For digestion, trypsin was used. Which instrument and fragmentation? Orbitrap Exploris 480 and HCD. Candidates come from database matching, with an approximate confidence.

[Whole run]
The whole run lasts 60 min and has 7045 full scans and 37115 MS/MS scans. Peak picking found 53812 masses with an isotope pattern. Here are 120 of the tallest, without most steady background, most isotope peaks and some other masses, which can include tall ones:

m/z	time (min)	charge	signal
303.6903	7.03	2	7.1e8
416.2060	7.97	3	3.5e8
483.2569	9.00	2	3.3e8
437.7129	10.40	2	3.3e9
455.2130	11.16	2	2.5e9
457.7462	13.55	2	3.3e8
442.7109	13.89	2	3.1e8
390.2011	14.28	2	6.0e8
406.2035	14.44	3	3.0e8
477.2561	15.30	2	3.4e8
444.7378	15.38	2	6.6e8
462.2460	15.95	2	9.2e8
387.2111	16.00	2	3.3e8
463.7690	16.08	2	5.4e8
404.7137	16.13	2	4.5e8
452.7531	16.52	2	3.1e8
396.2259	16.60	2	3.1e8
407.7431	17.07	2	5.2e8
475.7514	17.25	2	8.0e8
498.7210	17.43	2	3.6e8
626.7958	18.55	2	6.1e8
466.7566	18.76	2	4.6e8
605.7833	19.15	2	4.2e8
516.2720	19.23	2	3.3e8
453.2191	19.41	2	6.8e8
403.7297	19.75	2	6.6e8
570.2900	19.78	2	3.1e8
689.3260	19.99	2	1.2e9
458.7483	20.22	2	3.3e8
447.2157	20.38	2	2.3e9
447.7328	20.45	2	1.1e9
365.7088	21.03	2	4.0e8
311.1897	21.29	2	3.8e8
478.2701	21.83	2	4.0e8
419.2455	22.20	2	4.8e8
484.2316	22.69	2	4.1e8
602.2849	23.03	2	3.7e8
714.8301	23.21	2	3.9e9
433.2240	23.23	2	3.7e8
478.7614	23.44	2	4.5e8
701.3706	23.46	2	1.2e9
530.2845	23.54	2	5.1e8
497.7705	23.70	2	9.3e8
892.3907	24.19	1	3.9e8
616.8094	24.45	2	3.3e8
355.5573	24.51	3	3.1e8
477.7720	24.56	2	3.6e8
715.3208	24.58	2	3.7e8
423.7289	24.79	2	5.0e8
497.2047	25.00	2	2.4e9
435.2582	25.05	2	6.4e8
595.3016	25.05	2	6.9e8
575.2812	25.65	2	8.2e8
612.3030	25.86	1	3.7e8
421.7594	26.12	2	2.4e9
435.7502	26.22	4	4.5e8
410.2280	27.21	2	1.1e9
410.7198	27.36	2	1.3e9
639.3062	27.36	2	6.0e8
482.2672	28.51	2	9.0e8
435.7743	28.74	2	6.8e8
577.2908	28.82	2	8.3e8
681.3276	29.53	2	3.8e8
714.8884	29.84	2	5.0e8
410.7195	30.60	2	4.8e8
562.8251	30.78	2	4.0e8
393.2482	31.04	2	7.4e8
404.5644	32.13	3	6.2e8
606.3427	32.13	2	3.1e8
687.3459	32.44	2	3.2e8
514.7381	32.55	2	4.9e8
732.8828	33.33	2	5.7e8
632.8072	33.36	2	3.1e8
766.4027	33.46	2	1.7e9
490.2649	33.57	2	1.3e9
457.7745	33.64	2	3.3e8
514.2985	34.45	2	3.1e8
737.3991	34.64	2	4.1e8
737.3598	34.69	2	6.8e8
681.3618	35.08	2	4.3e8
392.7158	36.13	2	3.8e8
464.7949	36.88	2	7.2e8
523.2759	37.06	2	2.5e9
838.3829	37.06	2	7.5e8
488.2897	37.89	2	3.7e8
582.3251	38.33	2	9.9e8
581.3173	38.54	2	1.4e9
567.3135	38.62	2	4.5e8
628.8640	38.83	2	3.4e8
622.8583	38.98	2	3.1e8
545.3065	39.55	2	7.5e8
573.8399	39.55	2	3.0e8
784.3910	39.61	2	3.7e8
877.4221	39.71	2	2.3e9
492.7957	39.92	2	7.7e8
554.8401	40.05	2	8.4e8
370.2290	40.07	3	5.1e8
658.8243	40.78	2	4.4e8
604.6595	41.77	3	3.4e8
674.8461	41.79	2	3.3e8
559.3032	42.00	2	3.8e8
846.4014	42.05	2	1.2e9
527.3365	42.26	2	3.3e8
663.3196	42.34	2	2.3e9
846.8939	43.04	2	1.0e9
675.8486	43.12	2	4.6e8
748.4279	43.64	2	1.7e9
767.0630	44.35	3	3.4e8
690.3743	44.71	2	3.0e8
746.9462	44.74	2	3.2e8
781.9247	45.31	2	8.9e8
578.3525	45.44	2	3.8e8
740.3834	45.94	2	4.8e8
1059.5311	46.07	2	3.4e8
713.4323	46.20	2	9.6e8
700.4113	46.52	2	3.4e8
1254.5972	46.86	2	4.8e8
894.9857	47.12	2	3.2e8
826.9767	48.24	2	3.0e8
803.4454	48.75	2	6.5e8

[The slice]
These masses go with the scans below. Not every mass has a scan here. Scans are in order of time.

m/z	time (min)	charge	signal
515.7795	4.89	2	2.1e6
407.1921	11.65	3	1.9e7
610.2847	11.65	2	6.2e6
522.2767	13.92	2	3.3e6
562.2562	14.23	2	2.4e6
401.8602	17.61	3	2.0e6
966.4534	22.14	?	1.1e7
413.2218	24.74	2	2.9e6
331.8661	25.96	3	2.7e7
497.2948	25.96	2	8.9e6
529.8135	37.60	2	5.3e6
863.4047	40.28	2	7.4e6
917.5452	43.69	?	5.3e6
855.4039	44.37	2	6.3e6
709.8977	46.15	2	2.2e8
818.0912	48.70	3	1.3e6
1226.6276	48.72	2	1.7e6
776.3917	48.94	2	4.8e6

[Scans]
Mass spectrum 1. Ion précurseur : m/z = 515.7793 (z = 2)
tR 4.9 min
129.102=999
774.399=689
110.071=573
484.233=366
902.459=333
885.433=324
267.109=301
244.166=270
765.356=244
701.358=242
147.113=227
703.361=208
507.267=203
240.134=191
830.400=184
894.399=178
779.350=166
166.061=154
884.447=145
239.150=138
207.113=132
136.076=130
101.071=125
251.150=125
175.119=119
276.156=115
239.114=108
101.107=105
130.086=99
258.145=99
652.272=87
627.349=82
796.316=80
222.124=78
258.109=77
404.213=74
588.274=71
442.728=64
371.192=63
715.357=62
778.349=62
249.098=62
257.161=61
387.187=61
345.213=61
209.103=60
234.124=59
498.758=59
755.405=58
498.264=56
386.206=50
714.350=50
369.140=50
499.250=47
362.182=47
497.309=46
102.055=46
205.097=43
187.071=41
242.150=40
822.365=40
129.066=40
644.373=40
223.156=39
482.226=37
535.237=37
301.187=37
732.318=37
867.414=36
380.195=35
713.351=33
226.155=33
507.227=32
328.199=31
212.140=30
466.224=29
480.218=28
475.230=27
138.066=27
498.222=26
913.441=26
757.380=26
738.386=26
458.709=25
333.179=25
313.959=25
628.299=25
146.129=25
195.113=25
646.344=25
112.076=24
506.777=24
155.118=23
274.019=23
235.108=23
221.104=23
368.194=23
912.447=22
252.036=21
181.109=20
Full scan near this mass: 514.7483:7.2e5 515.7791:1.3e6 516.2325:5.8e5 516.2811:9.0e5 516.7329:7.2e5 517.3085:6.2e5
Annotation:
147.113: y1
276.156: y2
404.213: y3
646.344: y5
703.361: y6
774.399: y7
902.459: y8
257.161: b2
328.199: b3
627.349: b6
755.405: b7
884.447: b8
442.728: b8²⁺
129.102: y1-H2O
130.086: y1-NH3
258.145: y2-H2O
386.206: y3-H2O
387.187: y3-NH3
757.380: y7-NH3
885.433: y8-NH3
239.150: b2-H2O
240.134: b2-NH3
368.194: b4-NH3
738.386: b7-NH3
867.414: b8-NH3
101.107: a1
506.777: precursor-H2O²⁺
507.267: precursor-NH3²⁺
258.109: internal AGE
371.192: internal ELQ
101.071: immonium Q
102.055: immonium E
Sequence: KQAGELQEK
Chance of being right: 0.99

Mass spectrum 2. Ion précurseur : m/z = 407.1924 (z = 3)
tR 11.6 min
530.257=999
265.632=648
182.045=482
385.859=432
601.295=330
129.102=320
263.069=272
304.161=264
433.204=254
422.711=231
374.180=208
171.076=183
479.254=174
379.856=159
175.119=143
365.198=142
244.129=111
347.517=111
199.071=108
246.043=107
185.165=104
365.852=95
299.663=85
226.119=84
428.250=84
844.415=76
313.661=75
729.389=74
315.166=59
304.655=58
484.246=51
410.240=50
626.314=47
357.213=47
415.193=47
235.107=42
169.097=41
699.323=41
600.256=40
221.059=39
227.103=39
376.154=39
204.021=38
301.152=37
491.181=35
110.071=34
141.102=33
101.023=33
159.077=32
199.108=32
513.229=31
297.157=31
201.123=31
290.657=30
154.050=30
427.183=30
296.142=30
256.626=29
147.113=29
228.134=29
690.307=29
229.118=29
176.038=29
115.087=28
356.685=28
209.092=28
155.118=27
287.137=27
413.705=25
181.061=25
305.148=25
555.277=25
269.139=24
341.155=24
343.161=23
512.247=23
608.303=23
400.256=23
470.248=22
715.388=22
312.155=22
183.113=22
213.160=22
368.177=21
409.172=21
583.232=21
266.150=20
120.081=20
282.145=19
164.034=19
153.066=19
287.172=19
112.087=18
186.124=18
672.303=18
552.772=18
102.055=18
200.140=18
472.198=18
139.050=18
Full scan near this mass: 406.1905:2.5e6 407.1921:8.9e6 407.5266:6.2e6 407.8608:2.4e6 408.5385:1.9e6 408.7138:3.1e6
Annotation:
175.119: y1
304.161: y2
433.204: y3
530.257: y4
265.632: y4²⁺
601.295: y5
301.152: y5²⁺
729.389: y6
365.198: y6²⁺
844.415: y7
422.711: y7²⁺
282.145: y7³⁺
479.254: y8²⁺
552.772: y9²⁺
263.069: b2
376.154: b3
491.181: b4
690.307: b6
287.137: y2-NH3
415.193: y3-H2O
512.247: y4-H2O
513.229: y4-NH3
256.626: y4-H2O²⁺
356.685: y6-NH3²⁺
413.705: y7-H2O²⁺
470.248: y8-H2O²⁺
199.071: b2-CH4SO
312.155: b3-CH4SO
427.183: b4-CH4SO
555.277: b5-CH4SO
626.314: b6-CH4SO
672.303: b6-H2O
385.859: precursor-CH4SO³⁺
141.102: internal AP-CO
169.097: internal AP
199.108: internal PE-CO
200.140: internal KA
201.123: internal ID-CO
209.092: internal PE-H2O
227.103: internal PE
229.118: internal ID
244.129: internal DK
315.166: internal DKA
357.213: internal IDK
428.250: internal IDKA
102.055: immonium E
112.087: immonium R-NH3
Sequence: DM(ox)IDKAPEER
Chance of being right: 0.99

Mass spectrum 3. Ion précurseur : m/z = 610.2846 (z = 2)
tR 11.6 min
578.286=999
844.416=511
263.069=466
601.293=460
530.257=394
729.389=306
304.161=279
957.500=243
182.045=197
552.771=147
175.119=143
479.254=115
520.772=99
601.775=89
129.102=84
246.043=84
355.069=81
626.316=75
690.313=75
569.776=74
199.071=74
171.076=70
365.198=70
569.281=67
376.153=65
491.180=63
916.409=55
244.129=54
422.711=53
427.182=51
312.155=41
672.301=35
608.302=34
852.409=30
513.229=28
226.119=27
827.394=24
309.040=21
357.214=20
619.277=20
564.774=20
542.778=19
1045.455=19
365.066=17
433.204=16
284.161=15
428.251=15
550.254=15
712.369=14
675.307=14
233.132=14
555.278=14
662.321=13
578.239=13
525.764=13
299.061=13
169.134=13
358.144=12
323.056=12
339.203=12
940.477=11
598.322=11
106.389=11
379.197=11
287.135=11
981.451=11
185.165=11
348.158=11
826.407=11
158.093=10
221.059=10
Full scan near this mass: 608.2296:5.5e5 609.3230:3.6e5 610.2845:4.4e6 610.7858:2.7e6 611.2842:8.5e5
Same neutral mass as scan 2, at another charge and at about the same time. The peaks in common include that scan's y4, y5, y6, y6²⁺, y7, y7²⁺, y8²⁺ and y9²⁺.
Annotation:
175.119: y1
304.161: y2
433.204: y3
530.257: y4
601.293: y5
729.389: y6
365.198: y6²⁺
844.416: y7
422.711: y7²⁺
957.500: y8
479.254: y8²⁺
552.771: y9²⁺
263.069: b2
376.153: b3
491.180: b4
619.277: b5
690.313: b6
916.409: b8
1045.455: b9
158.093: y1-NH3
287.135: y2-NH3
513.229: y4-NH3
712.369: y6-NH3
826.407: y7-H2O
827.394: y7-NH3
940.477: y8-NH3
520.772: y9-CH4SO²⁺
199.071: b2-CH4SO
312.155: b3-CH4SO
358.144: b3-H2O
427.182: b4-CH4SO
555.278: b5-CH4SO
626.316: b6-CH4SO
672.301: b6-H2O
852.409: b8-CH4SO
981.451: b9-CH4SO
348.158: a3
662.321: a6
578.286: precursor-CH4SO²⁺
601.775: precursor-NH3²⁺
244.129: internal DK
357.214: internal IDK
428.251: internal IDKA
Sequence: DM(ox)IDKAPEER
Chance of being right: 0.99

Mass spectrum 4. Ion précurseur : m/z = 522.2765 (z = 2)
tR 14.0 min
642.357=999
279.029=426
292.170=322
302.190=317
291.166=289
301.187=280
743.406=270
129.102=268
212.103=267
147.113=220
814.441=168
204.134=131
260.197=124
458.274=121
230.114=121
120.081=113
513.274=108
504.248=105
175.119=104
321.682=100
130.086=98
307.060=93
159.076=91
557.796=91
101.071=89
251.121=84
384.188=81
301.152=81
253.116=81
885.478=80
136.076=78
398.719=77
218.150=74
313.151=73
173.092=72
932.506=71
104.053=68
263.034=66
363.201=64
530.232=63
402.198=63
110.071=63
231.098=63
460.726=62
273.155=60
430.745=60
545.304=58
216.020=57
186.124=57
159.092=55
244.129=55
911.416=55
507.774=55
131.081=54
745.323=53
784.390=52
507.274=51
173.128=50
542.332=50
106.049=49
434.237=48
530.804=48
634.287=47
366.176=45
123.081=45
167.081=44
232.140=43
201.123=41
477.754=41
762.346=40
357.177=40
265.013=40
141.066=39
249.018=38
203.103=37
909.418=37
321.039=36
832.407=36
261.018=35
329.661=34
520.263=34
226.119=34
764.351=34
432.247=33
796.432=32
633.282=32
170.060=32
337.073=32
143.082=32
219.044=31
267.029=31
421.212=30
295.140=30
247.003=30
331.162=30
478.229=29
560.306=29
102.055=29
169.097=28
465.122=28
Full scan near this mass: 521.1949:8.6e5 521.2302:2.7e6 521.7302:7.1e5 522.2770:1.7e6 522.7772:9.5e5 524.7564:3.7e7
Annotation:
175.119: y1
458.274: y4
545.304: y5
273.155: y5²⁺
642.357: y6
321.682: y6²⁺
743.406: y7
814.441: y8
885.478: y9
159.076: b2
230.114: b3
301.152: b4
402.198: b5
363.201: y7-H2O²⁺
796.432: y8-H2O
398.719: y8-H2O²⁺
434.237: y9-H2O²⁺
141.066: b2-H2O
212.103: b3-H2O
384.188: b5-H2O
131.081: a2
513.274: precursor-H2O²⁺
226.119: internal AAT-H2O
244.129: internal AAT
357.177: internal ATPS
Sequence: SAAATPSSPVR
Chance of being right: 0.99

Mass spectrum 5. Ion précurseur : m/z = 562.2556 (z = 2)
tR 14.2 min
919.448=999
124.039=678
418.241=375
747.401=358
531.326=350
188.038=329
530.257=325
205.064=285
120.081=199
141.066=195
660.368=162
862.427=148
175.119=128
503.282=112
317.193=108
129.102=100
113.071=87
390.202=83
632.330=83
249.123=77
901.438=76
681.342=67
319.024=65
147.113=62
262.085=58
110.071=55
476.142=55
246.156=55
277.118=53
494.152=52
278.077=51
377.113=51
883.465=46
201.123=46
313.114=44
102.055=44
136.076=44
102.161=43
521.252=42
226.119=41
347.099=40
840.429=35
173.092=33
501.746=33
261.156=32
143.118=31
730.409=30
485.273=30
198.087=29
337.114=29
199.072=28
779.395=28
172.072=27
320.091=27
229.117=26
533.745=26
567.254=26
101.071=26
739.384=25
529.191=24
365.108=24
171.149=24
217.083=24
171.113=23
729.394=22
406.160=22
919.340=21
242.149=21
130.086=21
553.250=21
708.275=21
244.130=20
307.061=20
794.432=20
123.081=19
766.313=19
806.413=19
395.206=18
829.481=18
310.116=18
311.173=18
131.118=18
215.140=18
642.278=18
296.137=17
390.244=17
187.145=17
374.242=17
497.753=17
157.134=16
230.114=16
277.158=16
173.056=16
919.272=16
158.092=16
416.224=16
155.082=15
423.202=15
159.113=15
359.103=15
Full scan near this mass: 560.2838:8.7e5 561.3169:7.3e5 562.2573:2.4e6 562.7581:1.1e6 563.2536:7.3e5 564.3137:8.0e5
Annotation:
175.119: y1
246.156: y2
317.193: y3
418.241: y4
531.326: y5
660.368: y6
747.401: y7
862.427: y8
919.448: y9
533.745: y10²⁺
205.064: b2
262.085: b3
377.113: b4
158.092: y1-NH3
729.394: y7-H2O
423.202: y8-NH3²⁺
901.438: y9-H2O
501.746: y10-CH4SO²⁺
141.066: b2-CH4SO
198.087: b3-CH4SO
313.114: b4-CH4SO
359.103: b4-H2O
529.191: b6-CH4SO
530.257: precursor-CH4SO²⁺
553.250: precursor-H2O²⁺
155.082: internal TA-H2O
173.056: internal GD
173.092: internal TA
187.145: internal IT-CO
199.072: internal SE-H2O
215.140: internal IT
217.083: internal SE
226.119: internal TAA-H2O
244.130: internal TAA
320.091: internal M(ox)GD
102.055: immonium E
Sequence: GM(ox)GDSEITAAR
Chance of being right: 0.99

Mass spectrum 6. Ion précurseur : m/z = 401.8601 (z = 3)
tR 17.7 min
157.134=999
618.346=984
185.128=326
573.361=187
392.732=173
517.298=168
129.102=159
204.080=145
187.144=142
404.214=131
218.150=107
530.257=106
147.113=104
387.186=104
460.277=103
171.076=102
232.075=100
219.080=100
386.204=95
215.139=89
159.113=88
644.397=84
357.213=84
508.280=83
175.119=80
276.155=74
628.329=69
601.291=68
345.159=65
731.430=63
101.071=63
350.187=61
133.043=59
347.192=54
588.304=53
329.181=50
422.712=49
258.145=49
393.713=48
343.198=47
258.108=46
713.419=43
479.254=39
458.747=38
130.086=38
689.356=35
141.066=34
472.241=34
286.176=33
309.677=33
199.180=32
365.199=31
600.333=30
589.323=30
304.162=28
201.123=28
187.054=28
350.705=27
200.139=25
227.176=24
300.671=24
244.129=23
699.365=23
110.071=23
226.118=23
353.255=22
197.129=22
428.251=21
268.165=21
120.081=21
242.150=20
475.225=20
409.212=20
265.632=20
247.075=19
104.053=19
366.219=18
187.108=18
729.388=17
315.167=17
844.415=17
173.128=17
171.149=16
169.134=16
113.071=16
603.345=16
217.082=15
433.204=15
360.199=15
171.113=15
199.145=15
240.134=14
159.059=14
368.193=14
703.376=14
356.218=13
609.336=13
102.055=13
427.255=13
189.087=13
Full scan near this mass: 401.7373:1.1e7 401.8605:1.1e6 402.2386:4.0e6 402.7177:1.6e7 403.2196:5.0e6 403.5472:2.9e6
Against scan 3, the neutral mass is about 16.00 Da lighter. Recurring here: scan 3's y3, y4, y5, y6, y6²⁺, y7, y7²⁺ and y8²⁺. Moved by the same mass: that scan's b2 to 247.075.
Annotation:
175.119: y1
304.162: y2
433.204: y3
530.257: y4
265.632: y4²⁺
601.291: y5
729.388: y6
365.199: y6²⁺
844.415: y7
422.712: y7²⁺
479.254: y8²⁺
247.075: b2
219.080: a2
102.055: immonium E
104.053: immonium M
Sequence: DMIDKAPEER
Chance of being right: 0.90

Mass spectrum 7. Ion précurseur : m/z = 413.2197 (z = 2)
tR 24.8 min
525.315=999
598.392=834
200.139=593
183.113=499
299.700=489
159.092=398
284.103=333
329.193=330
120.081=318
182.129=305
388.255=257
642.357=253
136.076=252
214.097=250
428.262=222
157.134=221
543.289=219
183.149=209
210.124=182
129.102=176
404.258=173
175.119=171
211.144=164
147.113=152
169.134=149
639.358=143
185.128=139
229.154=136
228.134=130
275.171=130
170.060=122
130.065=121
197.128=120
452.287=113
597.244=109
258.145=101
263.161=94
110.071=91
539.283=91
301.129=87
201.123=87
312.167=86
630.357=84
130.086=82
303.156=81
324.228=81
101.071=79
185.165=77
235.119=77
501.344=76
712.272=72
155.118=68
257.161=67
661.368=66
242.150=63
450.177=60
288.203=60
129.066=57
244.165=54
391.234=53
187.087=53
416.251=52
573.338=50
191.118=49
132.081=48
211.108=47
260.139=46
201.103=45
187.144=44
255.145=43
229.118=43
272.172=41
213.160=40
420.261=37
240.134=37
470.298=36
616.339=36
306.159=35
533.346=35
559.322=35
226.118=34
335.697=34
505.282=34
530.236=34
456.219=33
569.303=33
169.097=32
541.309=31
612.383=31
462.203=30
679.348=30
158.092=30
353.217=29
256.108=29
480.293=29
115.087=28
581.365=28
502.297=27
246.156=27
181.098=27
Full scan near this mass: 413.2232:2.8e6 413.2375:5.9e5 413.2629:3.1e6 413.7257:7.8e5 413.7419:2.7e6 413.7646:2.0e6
Annotation:
175.119: y1
329.193: y3
428.262: y4
525.315: y5
263.161: y5²⁺
639.358: y6
301.129: b2
158.092: y1-NH3
312.167: y3-NH3
284.103: b2-NH3
159.092: immonium W
Sequence: WNPVPGR
Chance of being right: 0.85
Next best: another sequence or form - 0.15

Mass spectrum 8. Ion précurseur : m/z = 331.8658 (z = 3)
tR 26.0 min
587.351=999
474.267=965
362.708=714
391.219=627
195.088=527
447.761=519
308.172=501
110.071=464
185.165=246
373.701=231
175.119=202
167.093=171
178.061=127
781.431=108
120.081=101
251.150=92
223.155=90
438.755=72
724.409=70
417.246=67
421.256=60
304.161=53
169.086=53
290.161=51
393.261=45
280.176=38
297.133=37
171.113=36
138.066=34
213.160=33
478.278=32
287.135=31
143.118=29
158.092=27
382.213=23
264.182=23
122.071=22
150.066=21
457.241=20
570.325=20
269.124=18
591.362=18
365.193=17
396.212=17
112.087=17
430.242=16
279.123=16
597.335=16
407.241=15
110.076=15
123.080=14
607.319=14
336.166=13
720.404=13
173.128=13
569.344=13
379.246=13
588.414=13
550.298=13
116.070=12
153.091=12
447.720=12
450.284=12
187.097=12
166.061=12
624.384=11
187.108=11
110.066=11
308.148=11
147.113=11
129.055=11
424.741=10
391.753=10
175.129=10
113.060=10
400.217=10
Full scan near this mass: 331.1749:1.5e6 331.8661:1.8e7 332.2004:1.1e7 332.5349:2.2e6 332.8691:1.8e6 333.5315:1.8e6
Annotation:
175.119: y1
304.161: y2
417.246: y3
474.267: y4
587.351: y5
724.409: y6
362.708: y6²⁺
781.431: y7
391.219: y7²⁺
447.761: y8²⁺
213.160: b2
407.241: b4
158.092: y1-NH3
287.135: y2-NH3
400.217: y3-NH3
457.241: y4-NH3
569.344: y5-H2O
570.325: y5-NH3
382.213: y7-H2O²⁺
438.755: y8-H2O²⁺
185.165: a2
379.246: a4
143.118: internal LG-CO
167.093: internal GH-CO
171.113: internal LG
195.088: internal GH
223.155: internal HL-CO
251.150: internal HL
308.172: internal LGH
365.193: internal GHLG
421.256: internal LGHL
110.071: immonium H
112.087: immonium R-NH3
Sequence: VLGHLGLER
Chance of being right: 0.99

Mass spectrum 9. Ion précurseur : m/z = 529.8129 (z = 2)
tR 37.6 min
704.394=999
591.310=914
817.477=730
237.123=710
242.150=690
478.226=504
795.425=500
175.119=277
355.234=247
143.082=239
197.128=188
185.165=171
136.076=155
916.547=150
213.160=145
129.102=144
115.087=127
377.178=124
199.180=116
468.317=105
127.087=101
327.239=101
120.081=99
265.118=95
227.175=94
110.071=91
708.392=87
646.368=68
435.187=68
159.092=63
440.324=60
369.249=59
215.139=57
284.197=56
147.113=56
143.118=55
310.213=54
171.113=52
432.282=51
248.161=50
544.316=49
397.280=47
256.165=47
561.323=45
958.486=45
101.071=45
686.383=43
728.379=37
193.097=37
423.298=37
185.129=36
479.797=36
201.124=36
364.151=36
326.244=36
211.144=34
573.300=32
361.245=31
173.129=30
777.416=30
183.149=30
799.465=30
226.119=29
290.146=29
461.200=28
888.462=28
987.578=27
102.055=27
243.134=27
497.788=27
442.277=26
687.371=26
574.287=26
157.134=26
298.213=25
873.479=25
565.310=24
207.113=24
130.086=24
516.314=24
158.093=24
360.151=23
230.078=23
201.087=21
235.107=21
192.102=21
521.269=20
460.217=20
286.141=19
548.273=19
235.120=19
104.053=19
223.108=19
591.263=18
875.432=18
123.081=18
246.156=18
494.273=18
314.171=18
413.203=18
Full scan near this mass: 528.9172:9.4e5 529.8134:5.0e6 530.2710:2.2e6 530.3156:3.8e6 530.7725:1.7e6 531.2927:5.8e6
Annotation:
175.119: y1
290.146: y2
377.178: y3
478.226: y4
591.310: y5
704.394: y6
817.477: y7
916.547: y8
987.578: y9
143.082: b2
242.150: b3
355.234: b4
468.317: b5
158.093: y1-NH3
360.151: y3-NH3
460.217: y4-H2O
461.200: y4-NH3
573.300: y5-H2O
574.287: y5-NH3
686.383: y6-H2O
687.371: y6-NH3
799.465: y7-H2O
115.087: a2
327.239: a4
440.324: a5
143.118: internal AV-CO
171.113: internal AV
185.165: internal VL-CO
197.128: internal LT-H2O
199.180: internal LL-CO
213.160: internal VL
215.139: internal LT
227.175: internal LL
284.197: internal AVL
326.244: internal VLL
397.280: internal AVLL
Sequence: AAVLLLTSDR
Chance of being right: 0.99
Likely interfering peptide: TYSFEALTK, 2+, precursor 530.27. Ions: y1 147.113, y2 248.161, b2 265.118, y3 361.245, y4 432.282, y5 561.323, y6 708.392, y7 795.425, y8 958.486

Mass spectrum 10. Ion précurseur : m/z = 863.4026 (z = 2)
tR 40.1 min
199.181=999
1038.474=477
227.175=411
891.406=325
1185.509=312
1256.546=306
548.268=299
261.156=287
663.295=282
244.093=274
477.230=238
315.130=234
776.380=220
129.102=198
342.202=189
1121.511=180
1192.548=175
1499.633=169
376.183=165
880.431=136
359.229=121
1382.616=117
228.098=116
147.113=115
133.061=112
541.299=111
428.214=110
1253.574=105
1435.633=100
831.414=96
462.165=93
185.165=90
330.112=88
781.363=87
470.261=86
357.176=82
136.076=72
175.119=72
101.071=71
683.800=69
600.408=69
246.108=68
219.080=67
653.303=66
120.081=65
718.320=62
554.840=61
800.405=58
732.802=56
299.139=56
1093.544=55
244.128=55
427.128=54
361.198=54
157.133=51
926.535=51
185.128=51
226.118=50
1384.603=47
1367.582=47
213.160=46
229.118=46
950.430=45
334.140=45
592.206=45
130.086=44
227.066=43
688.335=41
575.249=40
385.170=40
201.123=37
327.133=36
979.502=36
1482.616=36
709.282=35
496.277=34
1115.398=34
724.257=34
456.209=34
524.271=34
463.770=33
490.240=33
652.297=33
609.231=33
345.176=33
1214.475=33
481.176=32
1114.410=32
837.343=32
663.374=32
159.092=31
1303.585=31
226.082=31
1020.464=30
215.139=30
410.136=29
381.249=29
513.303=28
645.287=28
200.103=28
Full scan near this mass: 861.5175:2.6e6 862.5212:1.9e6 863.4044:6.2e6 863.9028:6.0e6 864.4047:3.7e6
Annotation:
147.113: y1
261.156: y2
376.183: y3
477.230: y4
548.268: y5
663.295: y6
776.380: y7
891.406: y8
1038.474: y9
1185.509: y10
1256.546: y11
1384.603: y12
1499.633: y13
227.175: b2
342.202: b3
470.261: b4
541.299: b5
688.335: b6
950.430: b8
129.102: y1-H2O
130.086: y1-NH3
244.128: y2-NH3
645.287: y6-H2O
1020.464: y9-H2O
1121.511: y10-CH4SO
1192.548: y11-CH4SO
1367.582: y12-NH3
683.800: y12-H2O²⁺
1435.633: y13-CH4SO
1482.616: y13-NH3
524.271: b5-NH3
199.181: a2
513.303: a5
200.103: internal QA
201.123: internal ID-CO
219.080: internal AM(ox)
229.118: internal ID
244.093: internal DQ
315.130: internal DQA
357.176: internal IDQ
410.136: internal M(ox)FD
428.214: internal IDQA
462.165: internal DQAM(ox)
481.176: internal AM(ox)FD
101.071: immonium Q
120.081: immonium F
Sequence: LIDQAM(ox)FDLDATDNK
Chance of being right: 0.99

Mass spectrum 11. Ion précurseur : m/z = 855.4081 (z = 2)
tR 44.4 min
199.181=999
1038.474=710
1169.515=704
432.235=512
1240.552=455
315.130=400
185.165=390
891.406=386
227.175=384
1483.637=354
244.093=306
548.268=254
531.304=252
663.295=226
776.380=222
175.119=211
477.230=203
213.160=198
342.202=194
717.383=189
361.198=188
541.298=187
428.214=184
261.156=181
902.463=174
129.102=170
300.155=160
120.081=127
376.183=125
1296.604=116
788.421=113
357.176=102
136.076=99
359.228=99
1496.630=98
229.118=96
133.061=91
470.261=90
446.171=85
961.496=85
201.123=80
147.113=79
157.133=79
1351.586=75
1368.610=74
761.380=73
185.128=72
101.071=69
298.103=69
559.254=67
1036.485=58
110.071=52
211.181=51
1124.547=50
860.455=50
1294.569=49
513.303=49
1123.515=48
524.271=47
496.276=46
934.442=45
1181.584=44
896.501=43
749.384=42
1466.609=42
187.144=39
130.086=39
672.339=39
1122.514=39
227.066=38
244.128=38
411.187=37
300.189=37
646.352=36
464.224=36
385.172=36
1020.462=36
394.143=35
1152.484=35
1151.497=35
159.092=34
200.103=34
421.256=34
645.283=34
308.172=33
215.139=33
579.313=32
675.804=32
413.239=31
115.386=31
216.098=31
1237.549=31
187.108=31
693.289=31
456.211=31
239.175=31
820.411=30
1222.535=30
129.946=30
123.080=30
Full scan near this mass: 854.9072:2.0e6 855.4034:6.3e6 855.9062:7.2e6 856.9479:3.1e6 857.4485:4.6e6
Relative to scan 10, the neutral mass is about 15.99 Da lighter. The peaks in common include scan 10's y2, y3, y4, y5, y6, y7, y8 and y9. Shifted by that mass: that scan's b6 to 672.339, b8 to 934.442, y10 to 1169.515, y11 to 1240.552, y12 to 1368.610.
Annotation:
147.113: y1
261.156: y2
376.183: y3
477.230: y4
548.268: y5
663.295: y6
776.380: y7
891.406: y8
1038.474: y9
1169.515: y10
1240.552: y11
1368.610: y12
1483.637: y13
227.175: b2
342.202: b3
470.261: b4
541.298: b5
672.339: b6
934.442: b8
129.102: y1-H2O
130.086: y1-NH3
244.128: y2-NH3
645.283: y6-H2O
1020.462: y9-H2O
1151.497: y10-H2O
1152.484: y10-NH3
1222.535: y11-H2O
1351.586: y12-NH3
675.804: y12-H2O²⁺
1466.609: y13-NH3
524.271: b5-NH3
199.181: a2
513.303: a5
200.103: internal QA
201.123: internal ID-CO
216.098: internal DQ-CO
229.118: internal ID
244.093: internal DQ
300.155: internal LDA
315.130: internal DQA
357.176: internal IDQ
394.143: internal MFD
428.214: internal IDQA
446.171: internal DQAM
101.071: immonium Q
120.081: immonium F
Sequence: LIDQAMFDLDATDNK
Chance of being right: 0.99

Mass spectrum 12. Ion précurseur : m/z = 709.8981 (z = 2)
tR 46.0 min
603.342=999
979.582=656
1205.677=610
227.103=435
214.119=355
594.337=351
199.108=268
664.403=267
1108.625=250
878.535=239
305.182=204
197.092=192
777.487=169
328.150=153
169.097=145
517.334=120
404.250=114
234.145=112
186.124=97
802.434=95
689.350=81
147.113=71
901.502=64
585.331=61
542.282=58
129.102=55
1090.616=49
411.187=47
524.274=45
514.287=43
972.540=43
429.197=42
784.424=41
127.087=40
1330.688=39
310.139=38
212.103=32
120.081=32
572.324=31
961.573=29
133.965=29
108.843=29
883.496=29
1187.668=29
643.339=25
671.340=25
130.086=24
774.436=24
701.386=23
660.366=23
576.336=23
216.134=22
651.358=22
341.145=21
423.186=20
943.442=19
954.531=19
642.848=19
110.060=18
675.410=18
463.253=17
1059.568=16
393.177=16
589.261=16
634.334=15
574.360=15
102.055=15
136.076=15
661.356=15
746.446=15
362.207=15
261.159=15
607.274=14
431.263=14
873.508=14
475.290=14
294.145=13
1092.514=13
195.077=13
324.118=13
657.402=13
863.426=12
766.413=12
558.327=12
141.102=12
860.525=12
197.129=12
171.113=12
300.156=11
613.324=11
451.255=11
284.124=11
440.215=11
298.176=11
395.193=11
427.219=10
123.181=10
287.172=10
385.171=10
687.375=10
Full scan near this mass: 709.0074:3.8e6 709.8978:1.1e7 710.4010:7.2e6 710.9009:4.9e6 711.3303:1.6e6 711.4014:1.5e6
Annotation:
147.113: y1
234.145: y2
305.182: y3
404.250: y4
517.334: y5
664.403: y6
777.487: y7
878.535: y8
979.582: y9
1108.625: y10
1205.677: y11
603.342: y11²⁺
660.366: y12²⁺
214.119: b2
440.215: b4
129.102: y1-H2O
130.086: y1-NH3
216.134: y2-H2O
287.172: y3-H2O
860.525: y8-H2O
961.573: y9-H2O
1090.616: y10-H2O
1187.668: y11-H2O
594.337: y11-H2O²⁺
651.358: y12-H2O²⁺
197.092: b2-NH3
294.145: b3-NH3
423.186: b4-NH3
186.124: a2
701.386: precursor-NH3²⁺
171.113: internal VA
199.108: internal PE-CO
212.103: internal NP
227.103: internal PE
261.159: internal LF
310.139: internal PET-H2O
328.150: internal PET
341.145: internal NPE
362.207: internal TLF
429.197: internal PETT
431.263: internal FLVA
463.253: internal TTLF
475.290: internal TLFL
542.282: internal PETTL
689.350: internal PETTLF
102.055: immonium E
120.081: immonium F
Sequence: VNPETTLFLVASK
Chance of being right: 0.99

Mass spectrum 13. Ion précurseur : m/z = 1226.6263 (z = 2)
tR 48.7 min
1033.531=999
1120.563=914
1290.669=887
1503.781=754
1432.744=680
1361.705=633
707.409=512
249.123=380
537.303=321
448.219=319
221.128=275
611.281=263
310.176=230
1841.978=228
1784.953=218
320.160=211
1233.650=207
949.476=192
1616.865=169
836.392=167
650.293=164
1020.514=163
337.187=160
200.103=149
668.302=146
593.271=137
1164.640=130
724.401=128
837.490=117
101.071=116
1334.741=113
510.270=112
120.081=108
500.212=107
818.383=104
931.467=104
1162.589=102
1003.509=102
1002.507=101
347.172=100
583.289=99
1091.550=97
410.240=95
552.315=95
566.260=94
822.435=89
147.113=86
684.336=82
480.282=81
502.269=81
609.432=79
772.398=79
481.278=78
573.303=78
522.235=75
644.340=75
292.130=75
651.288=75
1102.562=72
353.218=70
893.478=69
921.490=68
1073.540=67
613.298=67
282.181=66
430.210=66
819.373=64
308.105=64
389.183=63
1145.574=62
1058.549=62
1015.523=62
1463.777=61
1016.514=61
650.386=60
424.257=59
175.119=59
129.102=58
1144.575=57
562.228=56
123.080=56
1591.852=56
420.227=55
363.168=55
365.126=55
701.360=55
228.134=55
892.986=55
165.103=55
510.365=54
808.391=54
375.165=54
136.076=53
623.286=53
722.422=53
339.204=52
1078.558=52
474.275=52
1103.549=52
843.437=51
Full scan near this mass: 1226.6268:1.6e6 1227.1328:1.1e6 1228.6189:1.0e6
Annotation:
147.113: y1
310.176: y2
480.282: y4
537.303: y5
650.386: y6
707.409: y7
822.435: y8
1033.531: y10
1120.563: y11
1233.650: y12
1290.669: y13
1361.705: y14
1432.744: y15
1503.781: y16
1616.865: y17
1784.953: y19
892.986: y19²⁺
1841.978: y20
921.490: y20²⁺
1102.562: y23²⁺
249.123: b2
320.160: b3
448.219: b4
611.281: b5
668.302: b6
836.392: b8
949.476: b9
1020.514: b10
1091.550: b11
1162.589: b12
129.102: y1-H2O
1015.523: y10-H2O
1016.514: y10-NH3
430.210: b4-H2O
593.271: b5-H2O
650.293: b6-H2O
818.383: b8-H2O
819.373: b8-NH3
931.467: b9-H2O
1002.507: b10-H2O
1073.540: b11-H2O
1144.575: b12-H2O
221.128: a2
420.227: a4
583.289: a5
200.103: internal AQ
228.134: internal GLG
282.181: internal PAL
292.130: internal QY
339.204: internal GPAL
347.172: internal FAQ
353.218: internal PALA
363.168: internal AQY
389.183: internal YGPA
424.257: internal PALAA
101.071: immonium Q
120.081: immonium F
136.076: immonium Y
1003.509: b10-H2O 13C
1145.574: b12-H2O 13C
Sequence: TFAQYGPALAAAGLSPNDGLGGIYK
Chance of being right: 0.99

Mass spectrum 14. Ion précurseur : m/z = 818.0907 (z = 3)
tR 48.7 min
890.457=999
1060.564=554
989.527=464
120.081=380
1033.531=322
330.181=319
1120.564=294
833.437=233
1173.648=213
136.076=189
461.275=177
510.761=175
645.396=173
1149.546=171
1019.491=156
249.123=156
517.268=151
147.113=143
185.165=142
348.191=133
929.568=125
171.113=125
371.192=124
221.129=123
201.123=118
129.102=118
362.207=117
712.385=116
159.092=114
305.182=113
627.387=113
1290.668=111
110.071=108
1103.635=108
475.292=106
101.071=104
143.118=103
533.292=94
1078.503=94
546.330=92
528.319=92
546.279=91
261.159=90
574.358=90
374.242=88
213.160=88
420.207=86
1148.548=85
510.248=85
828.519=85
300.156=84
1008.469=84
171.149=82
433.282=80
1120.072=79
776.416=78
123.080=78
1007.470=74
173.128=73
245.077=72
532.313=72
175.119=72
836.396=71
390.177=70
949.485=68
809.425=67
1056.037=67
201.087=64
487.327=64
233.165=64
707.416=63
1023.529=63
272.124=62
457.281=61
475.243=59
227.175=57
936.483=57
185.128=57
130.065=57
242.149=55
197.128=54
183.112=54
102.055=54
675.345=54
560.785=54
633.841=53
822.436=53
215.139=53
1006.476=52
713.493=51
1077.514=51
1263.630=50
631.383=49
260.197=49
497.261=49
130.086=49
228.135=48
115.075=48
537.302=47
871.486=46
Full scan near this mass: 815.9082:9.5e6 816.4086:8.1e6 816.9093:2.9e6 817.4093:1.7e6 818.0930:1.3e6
Same neutral mass as scan 13, at another charge and at about the same time. Shared peaks include that scan's b9, y1, y5, y7, y8, y10, y11 and y13.
Annotation:
147.113: y1
537.302: y5
707.416: y7
822.436: y8
936.483: y9
1033.531: y10
517.268: y10²⁺
1120.564: y11
560.785: y11²⁺
1290.668: y13
249.123: b2
836.396: b8
949.485: b9
129.102: y1-H2O
130.086: y1-NH3
221.129: a2
101.071: immonium Q
120.081: immonium F
136.076: immonium Y
Sequence: TFAQYGPALAAAGLSPNDGLGGIYK
Chance of being right: 0.90
Likely interfering peptide: VTFLLAVGGGSVLDGTK, 2+, precursor 817.46. Ions: b2 201.123, y3 305.182, b3 348.191, y4 420.207, b4 461.275, y5 533.292, b5 574.358, b6 645.396, y8 776.416, y9 833.437, y10 890.457, y11 989.527, y12 1060.564, y13 1173.648

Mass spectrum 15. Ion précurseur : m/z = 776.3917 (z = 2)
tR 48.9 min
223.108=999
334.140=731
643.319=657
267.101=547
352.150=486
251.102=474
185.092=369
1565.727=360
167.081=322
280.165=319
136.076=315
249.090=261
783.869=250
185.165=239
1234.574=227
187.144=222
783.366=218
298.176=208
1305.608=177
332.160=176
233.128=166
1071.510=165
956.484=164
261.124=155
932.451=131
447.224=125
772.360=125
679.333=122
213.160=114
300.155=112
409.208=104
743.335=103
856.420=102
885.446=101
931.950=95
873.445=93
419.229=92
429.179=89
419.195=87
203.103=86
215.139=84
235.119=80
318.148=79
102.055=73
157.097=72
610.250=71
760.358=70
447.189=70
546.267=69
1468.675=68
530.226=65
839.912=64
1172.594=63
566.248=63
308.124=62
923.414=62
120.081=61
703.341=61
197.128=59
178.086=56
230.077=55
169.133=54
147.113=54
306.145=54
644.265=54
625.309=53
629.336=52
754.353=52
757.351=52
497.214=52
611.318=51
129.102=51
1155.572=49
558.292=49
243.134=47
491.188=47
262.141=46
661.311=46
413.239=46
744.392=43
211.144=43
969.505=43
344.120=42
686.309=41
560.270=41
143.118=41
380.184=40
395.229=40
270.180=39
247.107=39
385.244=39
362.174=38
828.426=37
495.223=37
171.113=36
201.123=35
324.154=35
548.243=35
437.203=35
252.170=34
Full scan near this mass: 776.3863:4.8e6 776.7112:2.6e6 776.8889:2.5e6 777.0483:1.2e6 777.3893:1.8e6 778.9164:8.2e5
Annotation:
267.101: y2
380.184: y3
437.203: y4
566.248: y5
679.333: y6
213.160: b2
703.341: b6
760.358: b7
873.445: b8
1172.594: b11
102.055: y1-H2O
203.103: y2-CH4SO
249.090: y2-H2O
362.174: y3-H2O
419.195: y4-H2O
548.243: y5-H2O
686.309: b6-NH3
743.335: b7-NH3
856.420: b8-NH3
969.505: b9-NH3
1155.572: b11-NH3
185.165: a2
744.392: precursor-CH4SO²⁺
120.081: immonium F
Sequence: VINDNFGIIEGLM(ox)T
Chance of being right: 0.99

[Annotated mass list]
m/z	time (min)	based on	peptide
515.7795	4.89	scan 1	KQAGELQEK
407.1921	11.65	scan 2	DM(ox)IDKAPEER
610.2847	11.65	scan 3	DM(ox)IDKAPEER
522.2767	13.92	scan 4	SAAATPSSPVR
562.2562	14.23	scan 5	GM(ox)GDSEITAAR
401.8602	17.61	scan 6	DMIDKAPEER
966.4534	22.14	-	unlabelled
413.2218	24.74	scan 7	WNPVPGR
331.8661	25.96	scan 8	VLGHLGLER
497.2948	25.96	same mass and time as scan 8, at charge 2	VLGHLGLER
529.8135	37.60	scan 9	AAVLLLTSDR
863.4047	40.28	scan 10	LIDQAM(ox)FDLDATDNK
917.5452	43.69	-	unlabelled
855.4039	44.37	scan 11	LIDQAMFDLDATDNK
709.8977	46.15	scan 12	VNPETTLFLVASK
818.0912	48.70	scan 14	TFAQYGPALAAAGLSPNDGLGGIYK
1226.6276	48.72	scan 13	TFAQYGPALAAAGLSPNDGLGGIYK
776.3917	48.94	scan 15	VINDNFGIIEGLM(ox)T